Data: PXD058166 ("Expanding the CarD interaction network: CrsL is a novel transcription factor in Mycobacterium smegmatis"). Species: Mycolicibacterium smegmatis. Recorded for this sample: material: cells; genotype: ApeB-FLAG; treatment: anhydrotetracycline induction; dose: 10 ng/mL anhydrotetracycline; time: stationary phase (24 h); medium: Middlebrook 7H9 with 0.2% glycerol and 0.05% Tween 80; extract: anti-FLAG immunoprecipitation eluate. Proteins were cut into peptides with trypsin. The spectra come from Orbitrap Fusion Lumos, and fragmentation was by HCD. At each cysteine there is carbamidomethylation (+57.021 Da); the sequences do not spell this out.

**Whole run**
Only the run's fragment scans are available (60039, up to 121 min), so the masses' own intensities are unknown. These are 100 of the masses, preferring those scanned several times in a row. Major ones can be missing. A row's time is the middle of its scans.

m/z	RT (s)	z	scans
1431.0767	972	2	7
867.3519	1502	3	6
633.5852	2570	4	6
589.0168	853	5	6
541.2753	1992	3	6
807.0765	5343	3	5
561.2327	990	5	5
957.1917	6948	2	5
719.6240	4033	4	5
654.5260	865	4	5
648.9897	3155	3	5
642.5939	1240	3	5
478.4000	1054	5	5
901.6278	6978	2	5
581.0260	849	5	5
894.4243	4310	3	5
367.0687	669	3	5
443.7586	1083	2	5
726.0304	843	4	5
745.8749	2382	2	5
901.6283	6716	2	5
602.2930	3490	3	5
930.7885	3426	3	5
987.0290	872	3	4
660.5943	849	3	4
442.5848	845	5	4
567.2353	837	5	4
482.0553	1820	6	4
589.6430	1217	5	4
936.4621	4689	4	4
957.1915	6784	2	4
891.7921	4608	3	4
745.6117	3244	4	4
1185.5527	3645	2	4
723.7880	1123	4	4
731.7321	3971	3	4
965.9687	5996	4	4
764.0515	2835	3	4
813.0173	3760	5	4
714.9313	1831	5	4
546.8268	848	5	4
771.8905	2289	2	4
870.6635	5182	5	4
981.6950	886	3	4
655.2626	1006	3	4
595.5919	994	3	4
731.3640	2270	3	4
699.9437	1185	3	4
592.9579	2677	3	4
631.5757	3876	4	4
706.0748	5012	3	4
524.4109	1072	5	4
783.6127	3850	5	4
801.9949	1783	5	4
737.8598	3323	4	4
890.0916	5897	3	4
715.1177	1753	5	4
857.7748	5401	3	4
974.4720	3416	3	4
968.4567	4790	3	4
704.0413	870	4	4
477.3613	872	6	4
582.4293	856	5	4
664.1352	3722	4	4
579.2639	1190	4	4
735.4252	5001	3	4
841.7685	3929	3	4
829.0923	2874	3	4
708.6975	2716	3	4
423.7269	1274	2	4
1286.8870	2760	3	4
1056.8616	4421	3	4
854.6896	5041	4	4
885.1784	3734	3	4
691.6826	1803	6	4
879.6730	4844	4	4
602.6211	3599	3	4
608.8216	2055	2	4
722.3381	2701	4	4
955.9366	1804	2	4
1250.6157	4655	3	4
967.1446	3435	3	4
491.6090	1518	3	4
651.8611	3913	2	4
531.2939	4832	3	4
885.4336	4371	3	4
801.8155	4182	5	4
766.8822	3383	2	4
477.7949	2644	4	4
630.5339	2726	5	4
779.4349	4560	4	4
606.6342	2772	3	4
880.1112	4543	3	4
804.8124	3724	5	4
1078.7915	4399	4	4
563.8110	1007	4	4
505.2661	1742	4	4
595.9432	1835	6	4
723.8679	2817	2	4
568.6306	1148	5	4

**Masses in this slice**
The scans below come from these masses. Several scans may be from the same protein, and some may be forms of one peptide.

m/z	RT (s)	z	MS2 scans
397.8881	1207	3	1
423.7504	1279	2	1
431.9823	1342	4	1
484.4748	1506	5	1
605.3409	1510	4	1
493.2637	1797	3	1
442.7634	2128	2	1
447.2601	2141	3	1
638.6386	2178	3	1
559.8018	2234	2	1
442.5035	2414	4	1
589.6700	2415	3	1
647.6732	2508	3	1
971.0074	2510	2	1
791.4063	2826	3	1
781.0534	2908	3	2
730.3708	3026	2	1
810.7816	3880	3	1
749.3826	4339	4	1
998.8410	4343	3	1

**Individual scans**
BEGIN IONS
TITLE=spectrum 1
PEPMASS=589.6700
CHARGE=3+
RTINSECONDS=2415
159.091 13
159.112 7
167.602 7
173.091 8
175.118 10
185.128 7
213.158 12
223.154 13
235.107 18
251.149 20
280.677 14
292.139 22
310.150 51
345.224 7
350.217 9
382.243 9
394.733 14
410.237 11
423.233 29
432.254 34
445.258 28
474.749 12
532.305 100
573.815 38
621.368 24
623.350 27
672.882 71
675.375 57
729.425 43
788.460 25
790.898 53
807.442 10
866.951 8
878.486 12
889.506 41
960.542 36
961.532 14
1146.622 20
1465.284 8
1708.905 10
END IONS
Leading candidate: ATHIVVWATLDKSLGR, 99%
Source protein: Acyl-CoA dehydrogenase (fadE23, I7G5N6)
Ions assigned:
159.091 W immonium
173.091 b2
175.118 y1
213.158 int. IV
223.154 int. HI-CO
251.149 int. HI
280.677 y5²⁺
292.139 b3-H2O
310.150 b3
345.224 y3
350.217 int. HIV
394.733 y7²⁺
423.233 b4
432.254 y4
445.258 y8²⁺
532.305 y14³⁺
573.815 y10²⁺
621.368 b6
623.350 y11²⁺
672.882 y12²⁺
675.375 y6
729.425 y13²⁺
788.460 y7
807.442 b7
878.486 b8
889.506 y8
960.542 y9
1146.622 y10

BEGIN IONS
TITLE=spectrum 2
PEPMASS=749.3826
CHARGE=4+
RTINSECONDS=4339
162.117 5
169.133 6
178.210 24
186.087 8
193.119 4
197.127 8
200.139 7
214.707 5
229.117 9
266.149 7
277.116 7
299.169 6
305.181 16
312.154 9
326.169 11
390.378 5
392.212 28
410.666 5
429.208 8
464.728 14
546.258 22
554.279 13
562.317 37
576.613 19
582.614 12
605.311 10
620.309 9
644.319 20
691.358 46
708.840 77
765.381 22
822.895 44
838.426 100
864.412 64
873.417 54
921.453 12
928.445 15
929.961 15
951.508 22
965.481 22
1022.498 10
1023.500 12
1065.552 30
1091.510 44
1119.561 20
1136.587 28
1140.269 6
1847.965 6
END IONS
Leading candidate: KYDLAEHAYPVELDTLANLFEGISSAK, 99%
Source protein: Acyl-CoA dehydrogenase (fadE23, I7G5N6)
Ions assigned:
169.133 int. PV-CO
186.087 int. AN
197.127 int. PV
200.139 y2-H2O
229.117 int. DL
277.116 int. FE
299.169 int. LAN
305.181 y3
326.169 int. PVE
392.212 y4
429.208 b7²⁺
464.728 b8²⁺
546.258 b9²⁺
554.279 int. PVELD
562.317 y6
582.614 b15³⁺
620.309 b16³⁺
644.319 b11²⁺
691.358 y7
708.840 b12²⁺
765.381 b13²⁺
822.895 b14²⁺
838.426 y8
864.412 b15-H2O²⁺
873.417 b15²⁺
921.453 b16-NH3²⁺
928.445 b8
929.961 b16²⁺
951.508 y9
965.481 b17²⁺
1022.498 b18²⁺
1065.552 y10
1091.510 b9
1119.561 y11-NH3
1136.587 y11

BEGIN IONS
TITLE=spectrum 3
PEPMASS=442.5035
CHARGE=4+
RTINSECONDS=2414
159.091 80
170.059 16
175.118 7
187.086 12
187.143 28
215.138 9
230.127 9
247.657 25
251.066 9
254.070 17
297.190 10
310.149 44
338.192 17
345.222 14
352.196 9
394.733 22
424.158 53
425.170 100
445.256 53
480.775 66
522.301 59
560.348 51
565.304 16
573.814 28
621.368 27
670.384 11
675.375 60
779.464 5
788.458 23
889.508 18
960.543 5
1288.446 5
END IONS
The same neutral mass as scan 1, at another charge and at about the same time. Recurring here: that scan's y3, y6, y7, y7²⁺, y8, y8²⁺, y9 and y10²⁺.
Leading candidate: ATHIVVWATLDKSLGR, 99%
Source protein: Acyl-CoA dehydrogenase (fadE23, I7G5N6)
Ions assigned:
159.091 W immonium
175.118 y1
187.143 int. TL-CO
215.138 int. TL
310.149 b3
338.192 y6²⁺
345.222 y3
352.196 int. THI
394.733 y7²⁺
445.256 y8²⁺
480.775 y9²⁺
522.301 b5
560.348 y5
565.304 y10-NH3²⁺
573.814 y10²⁺
621.368 b6
675.375 y6
788.458 y7
889.508 y8
960.543 y9

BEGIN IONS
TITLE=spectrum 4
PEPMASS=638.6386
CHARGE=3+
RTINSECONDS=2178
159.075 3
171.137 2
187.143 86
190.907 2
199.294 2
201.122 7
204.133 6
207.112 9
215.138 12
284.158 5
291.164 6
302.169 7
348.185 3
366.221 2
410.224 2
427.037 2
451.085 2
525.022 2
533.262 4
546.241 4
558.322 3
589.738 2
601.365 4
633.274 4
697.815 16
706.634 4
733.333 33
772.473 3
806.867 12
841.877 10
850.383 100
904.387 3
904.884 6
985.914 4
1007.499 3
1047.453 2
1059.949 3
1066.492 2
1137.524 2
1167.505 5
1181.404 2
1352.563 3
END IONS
Leading candidate: TISFAGAEAFRDDANGSGK, 99%
Source protein: Acyl-CoA dehydrogenase (fadE23, I7G5N6)
Ions assigned:
187.143 a2
201.122 int. IS
204.133 y2
215.138 b2
284.158 b3-H2O
291.164 y3
302.169 b3
348.185 y4
533.262 y6
697.815 y14²⁺
733.333 y15²⁺
806.867 y16²⁺
841.877 y17-NH3²⁺
850.383 y17²⁺
1066.492 y10
1137.524 y11

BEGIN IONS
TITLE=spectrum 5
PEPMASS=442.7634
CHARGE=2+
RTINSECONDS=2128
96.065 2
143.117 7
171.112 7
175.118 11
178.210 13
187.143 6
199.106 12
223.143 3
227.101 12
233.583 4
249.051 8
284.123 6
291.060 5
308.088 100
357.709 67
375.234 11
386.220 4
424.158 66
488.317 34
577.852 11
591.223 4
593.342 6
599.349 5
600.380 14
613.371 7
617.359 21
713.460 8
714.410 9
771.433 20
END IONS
Leading candidate: LGPELSLR, 99%
Source protein: Transcriptional regulator, TetR family (MSMEI_0999, I7FAZ6)
Ions assigned:
143.117 a2
171.112 b2
175.118 y1
199.106 int. PE-CO
227.101 int. PE
284.123 int. GPE
357.709 y6²⁺
375.234 y3
386.220 y7²⁺
488.317 y4
599.349 y5-H2O
617.359 y5
714.410 y6
771.433 y7

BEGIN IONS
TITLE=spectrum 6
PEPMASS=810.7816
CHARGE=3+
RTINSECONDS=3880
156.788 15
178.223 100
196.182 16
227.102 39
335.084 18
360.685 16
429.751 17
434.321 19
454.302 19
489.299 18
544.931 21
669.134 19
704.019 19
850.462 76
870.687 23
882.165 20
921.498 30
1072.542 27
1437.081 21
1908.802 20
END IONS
Leading candidate: VAILGINYAPEPTGIAPYTTGLAK, 60%
Source protein: Colanic acid biosynthesis glycosyl transferase wcaI (MSMEI_5804, I7G9F7), if the peptide is right
Ions assigned:
454.302 b5
489.299 y5
850.462 y8
921.498 y9

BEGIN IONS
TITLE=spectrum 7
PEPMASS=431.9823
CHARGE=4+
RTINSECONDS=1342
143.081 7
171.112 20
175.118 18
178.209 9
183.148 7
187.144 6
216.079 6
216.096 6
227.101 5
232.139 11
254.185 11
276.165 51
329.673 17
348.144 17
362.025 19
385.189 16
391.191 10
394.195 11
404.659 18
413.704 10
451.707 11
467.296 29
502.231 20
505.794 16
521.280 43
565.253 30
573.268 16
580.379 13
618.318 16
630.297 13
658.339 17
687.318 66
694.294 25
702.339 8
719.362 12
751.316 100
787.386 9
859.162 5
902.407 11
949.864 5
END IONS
Leading candidate: AGKPILAATDEHGFAAR, 99%
Source protein: Colanic acid biosynthesis glycosyl transferase wcaI (MSMEI_5804, I7G9F7)
Ions assigned:
175.118 y1
329.673 y6²⁺
385.189 y7-H2O²⁺
394.195 y7²⁺
451.707 y8²⁺
467.296 b5
502.231 y9²⁺
521.280 y5
573.268 y11²⁺
580.379 b6
658.339 y6
787.386 y7
902.407 y8

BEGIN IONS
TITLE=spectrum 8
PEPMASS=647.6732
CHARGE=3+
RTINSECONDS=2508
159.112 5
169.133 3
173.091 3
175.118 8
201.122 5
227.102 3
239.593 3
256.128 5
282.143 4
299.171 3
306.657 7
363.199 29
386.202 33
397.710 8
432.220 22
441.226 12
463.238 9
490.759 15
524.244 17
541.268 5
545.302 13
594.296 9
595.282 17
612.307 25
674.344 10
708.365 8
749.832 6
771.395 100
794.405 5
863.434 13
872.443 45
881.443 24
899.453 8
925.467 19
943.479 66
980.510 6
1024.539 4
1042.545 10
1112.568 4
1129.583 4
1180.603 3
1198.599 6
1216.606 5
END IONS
Leading candidate: QGLGNAAISSVATPEQLER, 99%
Source protein: Acyl-CoA dehydrogenase (fadE23, I7G5N6)
Ions assigned:
173.091 int. AT
175.118 y1
201.122 int. IS
227.102 int. PE
282.143 b3-NH3
299.171 b3
386.202 y6²⁺
463.238 y8-H2O²⁺
524.244 b6-NH3
541.268 b6
545.302 y4
594.296 b7-H2O
595.282 b7-NH3
612.307 b7
674.344 y5
708.365 b8-NH3
771.395 y6
794.405 b9-H2O
872.443 y7
881.443 b10-H2O
899.453 b10
925.467 y8-H2O
943.479 y8
980.510 b11-H2O
1024.539 y9-H2O
1042.545 y9
1129.583 y10
1198.599 y11-H2O
1216.606 y11

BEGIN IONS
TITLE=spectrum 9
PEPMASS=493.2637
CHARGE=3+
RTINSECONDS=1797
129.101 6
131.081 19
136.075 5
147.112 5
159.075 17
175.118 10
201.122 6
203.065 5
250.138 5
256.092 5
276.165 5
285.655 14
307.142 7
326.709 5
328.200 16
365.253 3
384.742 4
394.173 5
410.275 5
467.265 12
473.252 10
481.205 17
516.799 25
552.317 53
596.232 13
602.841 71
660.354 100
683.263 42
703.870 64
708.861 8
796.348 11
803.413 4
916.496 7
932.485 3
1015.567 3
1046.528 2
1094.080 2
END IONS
Leading candidate: ASDTAVIRFENVR, 99%
Source protein: Acyl-CoA dehydrogenase (fadE23, I7G5N6)
Ions assigned:
131.081 a2
159.075 b2
175.118 y1
203.065 int. SD
256.092 b3-H2O
467.265 y7²⁺
516.799 y8²⁺
552.317 y9²⁺
602.841 y10²⁺
660.354 y11²⁺
703.870 y12²⁺
803.413 y6-NH3
916.496 y7-NH3
1015.567 y8-NH3
Probable co-eluting peptide: CLKAPILSDSSCK/3 at m/z 493.58, with y1 147.112, y2 307.142, y3 394.173, b4 473.252, y4 481.205, y5 596.232, y6 683.263, y7 796.348

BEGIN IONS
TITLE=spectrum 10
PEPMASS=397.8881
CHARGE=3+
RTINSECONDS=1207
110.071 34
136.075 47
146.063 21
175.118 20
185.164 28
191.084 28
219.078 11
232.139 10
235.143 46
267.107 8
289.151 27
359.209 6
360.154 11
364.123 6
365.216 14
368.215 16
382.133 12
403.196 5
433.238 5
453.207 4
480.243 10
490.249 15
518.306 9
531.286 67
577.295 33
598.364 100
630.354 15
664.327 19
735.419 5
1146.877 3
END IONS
Leading candidate: LVDEHPNVLR, 99%
Source protein: Transcriptional regulator, TetR family (MSMEI_0999, I7FAZ6)
Ions assigned:
110.071 H immonium
175.118 y1
185.164 a2
364.123 int. DEH-H2O
368.215 y6²⁺
382.133 int. DEH
403.196 b7²⁺
490.249 y8²⁺
598.364 y5
735.419 y6
Probable co-eluting peptide: MSPDFAK/2 at m/z 398.19, with b2 219.078, y3 365.216, y4 480.243, y5 577.295, y6 664.327

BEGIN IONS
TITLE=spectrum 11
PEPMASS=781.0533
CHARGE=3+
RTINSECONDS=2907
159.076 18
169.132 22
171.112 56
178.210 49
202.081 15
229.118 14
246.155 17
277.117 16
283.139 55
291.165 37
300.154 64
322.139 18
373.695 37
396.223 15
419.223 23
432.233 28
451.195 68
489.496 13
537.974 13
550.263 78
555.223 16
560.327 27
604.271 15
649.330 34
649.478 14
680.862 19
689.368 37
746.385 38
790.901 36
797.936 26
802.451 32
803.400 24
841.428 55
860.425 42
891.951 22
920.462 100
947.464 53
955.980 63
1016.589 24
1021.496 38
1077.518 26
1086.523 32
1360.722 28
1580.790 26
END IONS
Leading candidate: AVEMAGTTGYSEQTLLEKWAR, 99%
Source protein: Acyl-CoA dehydrogenase (fadE23, I7G5N6)
Ions assigned:
159.076 int. GT
171.112 b2
229.118 int. VE
246.155 y2
300.154 b3
322.139 int. TGY
432.233 y3
560.327 y4
680.862 y11²⁺
689.368 y5
790.901 y13²⁺
802.451 y6
841.428 y14²⁺
891.951 y15²⁺
920.462 y16²⁺
947.464 y17-NH3²⁺
955.980 y17²⁺
1016.589 y8
1021.496 y18²⁺
1360.722 y11
1580.790 y13

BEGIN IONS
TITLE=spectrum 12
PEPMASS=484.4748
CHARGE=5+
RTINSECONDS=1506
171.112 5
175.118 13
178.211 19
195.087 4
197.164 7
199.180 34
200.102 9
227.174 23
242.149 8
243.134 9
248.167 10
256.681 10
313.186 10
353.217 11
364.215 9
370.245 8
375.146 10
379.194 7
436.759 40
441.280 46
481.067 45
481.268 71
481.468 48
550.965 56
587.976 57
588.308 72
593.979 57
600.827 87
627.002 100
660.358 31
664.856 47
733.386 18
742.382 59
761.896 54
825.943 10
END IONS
Leading candidate: KLQAVVEKGHQGAAEMLRPISR, 99%
Source protein: Acyl-CoA dehydrogenase (fadE23, I7G5N6)
Ions assigned:
171.112 int. AV
175.118 y1
195.087 int. GH
200.102 int. QA
242.149 int. LQ
313.186 int. LQA
353.217 b3-NH3
364.215 b10³⁺
370.245 b3
436.759 y7²⁺
441.280 b4
481.067 precursor-NH3⁵⁺
481.268 precursor-NH3⁵⁺ isotope
481.468 precursor-NH3⁵⁺ 2nd isotope
550.965 y15³⁺
593.979 y16³⁺
600.827 y11²⁺
627.002 y17³⁺
664.856 y12²⁺
733.386 y13²⁺
761.896 y14²⁺
825.943 y15²⁺

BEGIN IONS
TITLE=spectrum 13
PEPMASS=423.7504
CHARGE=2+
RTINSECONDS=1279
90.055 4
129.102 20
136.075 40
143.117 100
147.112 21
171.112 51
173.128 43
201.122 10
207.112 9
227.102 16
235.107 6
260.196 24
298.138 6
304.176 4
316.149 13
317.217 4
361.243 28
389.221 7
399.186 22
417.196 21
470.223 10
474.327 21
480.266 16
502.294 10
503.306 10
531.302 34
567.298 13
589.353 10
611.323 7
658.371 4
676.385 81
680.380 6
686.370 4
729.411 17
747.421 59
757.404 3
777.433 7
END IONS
Leading candidate: VASDITLK, 99%
Source protein: Acyl-CoA dehydrogenase (fadE23, I7G5N6)
Ions assigned:
129.102 y1-H2O
143.117 a2
147.112 y1
171.112 b2
260.196 y2
298.138 int. SDI-H2O
316.149 int. SDI
361.243 y3
417.196 int. SDIT
474.327 y4
589.353 y5
658.371 y6-H2O
676.385 y6
729.411 y7-H2O
747.421 y7
Probable co-eluting peptide: TVGAYPLSPAHR/3 at m/z 423.56, with b2 201.122, y4 480.266, y5 567.298, y6 680.380, y7 777.433

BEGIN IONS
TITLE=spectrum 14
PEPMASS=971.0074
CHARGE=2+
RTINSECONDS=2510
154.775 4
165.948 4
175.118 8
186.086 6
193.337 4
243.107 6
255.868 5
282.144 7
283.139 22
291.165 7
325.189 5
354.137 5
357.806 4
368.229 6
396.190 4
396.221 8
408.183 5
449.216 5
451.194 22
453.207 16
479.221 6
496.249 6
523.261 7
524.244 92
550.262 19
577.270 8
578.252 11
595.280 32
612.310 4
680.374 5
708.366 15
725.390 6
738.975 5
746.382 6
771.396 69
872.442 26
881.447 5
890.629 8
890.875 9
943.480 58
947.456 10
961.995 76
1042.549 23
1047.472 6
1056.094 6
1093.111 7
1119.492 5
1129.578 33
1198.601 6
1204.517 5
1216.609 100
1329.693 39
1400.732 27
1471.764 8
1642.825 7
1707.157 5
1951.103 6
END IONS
The same neutral mass as scan 8, in a different charge state and at about the same time. Shared peaks include scan 8's b7, y1, y6, y7, y8, y9, y10 and y11.
Leading candidate: QGLGNAAISSVATPEQLER, 99%
Source protein: Acyl-CoA dehydrogenase (fadE23, I7G5N6)
Ions assigned:
175.118 y1
186.086 b2
243.107 int. GNA
282.144 b3-NH3
453.207 b5-NH3
523.261 b6-H2O
524.244 b6-NH3
595.280 b7-NH3
612.310 b7
708.366 b8-NH3
725.390 b8
771.396 y6
872.442 y7
881.447 b10-H2O
943.480 y8
961.995 precursor-H2O²⁺
1042.549 y9
1129.578 y10
1198.601 y11-H2O
1216.609 y11
1329.693 y12
1400.732 y13
1471.764 y14
1642.825 y16

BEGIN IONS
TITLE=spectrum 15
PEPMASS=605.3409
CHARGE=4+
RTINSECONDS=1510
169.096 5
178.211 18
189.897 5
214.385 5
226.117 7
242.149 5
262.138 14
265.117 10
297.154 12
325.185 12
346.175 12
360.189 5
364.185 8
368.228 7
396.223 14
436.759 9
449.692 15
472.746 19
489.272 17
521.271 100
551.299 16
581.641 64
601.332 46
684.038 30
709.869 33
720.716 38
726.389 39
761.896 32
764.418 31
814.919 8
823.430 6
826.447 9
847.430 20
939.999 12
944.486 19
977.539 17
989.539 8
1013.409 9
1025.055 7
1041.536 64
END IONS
Leading candidate: KLQAVVEKGHQGAAEMLRPISR, 90%
Source protein: Acyl-CoA dehydrogenase (fadE23, I7G5N6)
Ions assigned:
436.759 y7²⁺
601.332 b11-NH3²⁺
726.389 y20³⁺
761.896 y14²⁺
939.999 y17²⁺
989.539 y18²⁺
1025.055 y19²⁺
Probable co-eluting peptide: APQVYTIPPPKEQM(+15.99)AK/3 at m/z 605.32, with b2 169.096, b3 297.154, b4 396.223, y7 847.430, y8 944.486, y9 1041.536

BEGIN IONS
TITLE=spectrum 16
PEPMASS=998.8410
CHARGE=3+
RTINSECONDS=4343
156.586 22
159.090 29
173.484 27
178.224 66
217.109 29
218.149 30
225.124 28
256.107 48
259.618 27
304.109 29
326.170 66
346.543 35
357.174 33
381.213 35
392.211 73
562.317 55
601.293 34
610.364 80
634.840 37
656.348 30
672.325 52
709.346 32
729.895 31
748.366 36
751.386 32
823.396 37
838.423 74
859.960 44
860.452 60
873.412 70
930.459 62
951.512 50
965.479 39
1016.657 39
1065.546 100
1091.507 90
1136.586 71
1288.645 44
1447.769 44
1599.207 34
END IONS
Same neutral mass as scan 2, in a different charge state and at about the same time. The peaks in common include that scan's b15²⁺, b17²⁺, y4, y6, y8, y9, y10 and y11.
Leading candidate: KYDLAEHAYPVELDTLANLFEGISSAK, 90%
Source protein: Acyl-CoA dehydrogenase (fadE23, I7G5N6)
Ions assigned:
218.149 y2
326.170 int. PVE
392.211 y4
562.317 y6
838.423 y8
873.412 b15²⁺
951.512 y9
965.479 b17²⁺
1065.546 y10
1091.507 b9
1136.586 y11

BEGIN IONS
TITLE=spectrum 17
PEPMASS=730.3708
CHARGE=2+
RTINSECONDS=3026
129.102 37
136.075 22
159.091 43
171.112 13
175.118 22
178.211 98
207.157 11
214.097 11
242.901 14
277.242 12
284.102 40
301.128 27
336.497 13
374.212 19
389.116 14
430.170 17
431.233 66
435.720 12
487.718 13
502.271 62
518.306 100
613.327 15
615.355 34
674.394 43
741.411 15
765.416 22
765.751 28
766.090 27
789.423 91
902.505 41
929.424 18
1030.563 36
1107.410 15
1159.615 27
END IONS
Leading candidate: WNEQIDGVPVFR, 99%
Source protein: Colanic acid biosynthesis glycosyl transferase wcaI (MSMEI_5804, I7G9F7)
Ions assigned:
159.091 W immonium
175.118 y1
284.102 b2-NH3
301.128 b2
430.170 b3
518.306 y4
674.394 y6
789.423 y7
902.505 y8
1030.563 y9
1159.615 y10

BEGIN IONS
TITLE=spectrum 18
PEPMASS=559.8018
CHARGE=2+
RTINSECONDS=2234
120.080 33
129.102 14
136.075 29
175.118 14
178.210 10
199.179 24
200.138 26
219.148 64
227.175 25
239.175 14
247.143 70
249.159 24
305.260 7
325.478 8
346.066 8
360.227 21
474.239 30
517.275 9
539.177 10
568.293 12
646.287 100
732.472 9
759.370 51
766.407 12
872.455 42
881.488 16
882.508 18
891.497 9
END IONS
Leading candidate: FVLLGDGNQR, 99%
Source protein: Colanic acid biosynthesis glycosyl transferase wcaI (MSMEI_5804, I7G9F7)
Ions assigned:
120.080 F immonium
175.118 y1
199.179 int. LL-CO
219.148 a2
227.175 int. LL
247.143 b2
360.227 b3
474.239 y4
646.287 y6
759.370 y7
872.455 y8

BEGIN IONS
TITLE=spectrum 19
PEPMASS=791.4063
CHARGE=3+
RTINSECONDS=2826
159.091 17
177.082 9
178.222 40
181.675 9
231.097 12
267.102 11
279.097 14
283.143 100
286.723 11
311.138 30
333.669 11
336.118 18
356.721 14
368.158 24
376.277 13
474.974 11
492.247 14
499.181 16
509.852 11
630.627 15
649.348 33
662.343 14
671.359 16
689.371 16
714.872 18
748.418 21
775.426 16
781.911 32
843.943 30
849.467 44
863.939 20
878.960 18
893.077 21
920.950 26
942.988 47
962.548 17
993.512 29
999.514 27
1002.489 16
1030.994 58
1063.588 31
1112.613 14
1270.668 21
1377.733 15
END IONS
Leading candidate: GVTETGAASGLSASAISHIESSALR, 90%
Source protein: Colanic acid biosynthesis glycosyl transferase wcaI (MSMEI_5804, I7G9F7)
Ions assigned:
662.343 y6
671.359 y13²⁺
714.872 y14²⁺
775.426 y7
878.960 y18²⁺
942.988 y20²⁺
993.512 y21²⁺
999.514 y9
1270.668 y12

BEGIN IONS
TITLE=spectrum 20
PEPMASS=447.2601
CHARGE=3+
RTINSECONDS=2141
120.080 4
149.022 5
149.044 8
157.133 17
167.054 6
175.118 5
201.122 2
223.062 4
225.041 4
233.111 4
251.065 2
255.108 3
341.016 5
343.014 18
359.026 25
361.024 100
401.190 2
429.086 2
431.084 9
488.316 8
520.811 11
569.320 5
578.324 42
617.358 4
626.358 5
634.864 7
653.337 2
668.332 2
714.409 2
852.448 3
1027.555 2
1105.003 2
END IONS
Compared with scan 5, the neutral mass is about 455.25 Da heavier. Recurring here: that scan's y1, y4, y5 and y6. Moved by the same mass: that scan's b2 to 626.358 (b6 here).
Leading candidate: AIDRLGPELSLR, 99%
Source protein: Transcriptional regulator, TetR family (MSMEI_0999, I7FAZ6)
Ions assigned:
157.133 a2
175.118 y1
488.316 y4
520.811 y9²⁺
569.320 y10-H2O²⁺
578.324 y10²⁺
617.358 y5
626.358 b6
634.864 y11²⁺
714.409 y6
852.448 b8

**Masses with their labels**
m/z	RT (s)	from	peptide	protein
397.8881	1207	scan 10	LVDEHPNVLR	Transcriptional regulator, TetR family (I7FAZ6)
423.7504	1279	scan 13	VASDITLK	fadE23
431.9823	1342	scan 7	AGKPILAATDEHGFAAR	Colanic acid biosynthesis glycosyl transferase wcaI (I7G9F7)
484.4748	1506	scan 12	KLQAVVEKGHQGAAEMLRPISR	fadE23
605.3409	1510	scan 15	KLQAVVEKGHQGAAEMLRPISR	fadE23
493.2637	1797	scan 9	ASDTAVIRFENVR	fadE23
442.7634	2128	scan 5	LGPELSLR	Transcriptional regulator, TetR family (I7FAZ6)
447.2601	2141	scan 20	AIDRLGPELSLR	Transcriptional regulator, TetR family (I7FAZ6)
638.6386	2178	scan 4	TISFAGAEAFRDDANGSGK	fadE23
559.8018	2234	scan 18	FVLLGDGNQR	Colanic acid biosynthesis glycosyl transferase wcaI (I7G9F7)
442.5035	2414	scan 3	ATHIVVWATLDKSLGR	fadE23
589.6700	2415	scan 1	ATHIVVWATLDKSLGR	fadE23
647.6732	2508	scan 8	QGLGNAAISSVATPEQLER	fadE23
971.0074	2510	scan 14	QGLGNAAISSVATPEQLER	fadE23
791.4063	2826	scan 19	GVTETGAASGLSASAISHIESSALR	Colanic acid biosynthesis glycosyl transferase wcaI (I7G9F7)
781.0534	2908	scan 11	AVEMAGTTGYSEQTLLEKWAR	fadE23
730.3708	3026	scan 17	WNEQIDGVPVFR	Colanic acid biosynthesis glycosyl transferase wcaI (I7G9F7)
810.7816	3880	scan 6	VAILGINYAPEPTGIAPYTTGLAK (uncertain)	Colanic acid biosynthesis glycosyl transferase wcaI (I7G9F7), if the peptide is right
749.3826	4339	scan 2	KYDLAEHAYPVELDTLANLFEGISSAK	fadE23
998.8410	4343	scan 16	KYDLAEHAYPVELDTLANLFEGISSAK	fadE23

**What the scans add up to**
- Scans 1, 2, 3, 4, 8, 9, 11, 12, 13, 14, 15 and 16: 8 peptides of Acyl-CoA dehydrogenase (fadE23, I7G5N6). These scans cover residues 10-77, 109-127, 176-191, 219-231 and 346-374 of its 406 residues.
- Scans 5, 10 and 20: 3 peptides of Transcriptional regulator, TetR family (MSMEI_0999, I7FAZ6). These scans cover residues 41-52 and 116-125 of its 245 residues.
- Scans 7, 17, 18 and 19: 4 peptides of Colanic acid biosynthesis glycosyl transferase wcaI (MSMEI_5804, I7G9F7). These scans cover residues 58-69, 142-166, 257-266 and 323-339 of its 429 residues. Scan 6 may belong here too.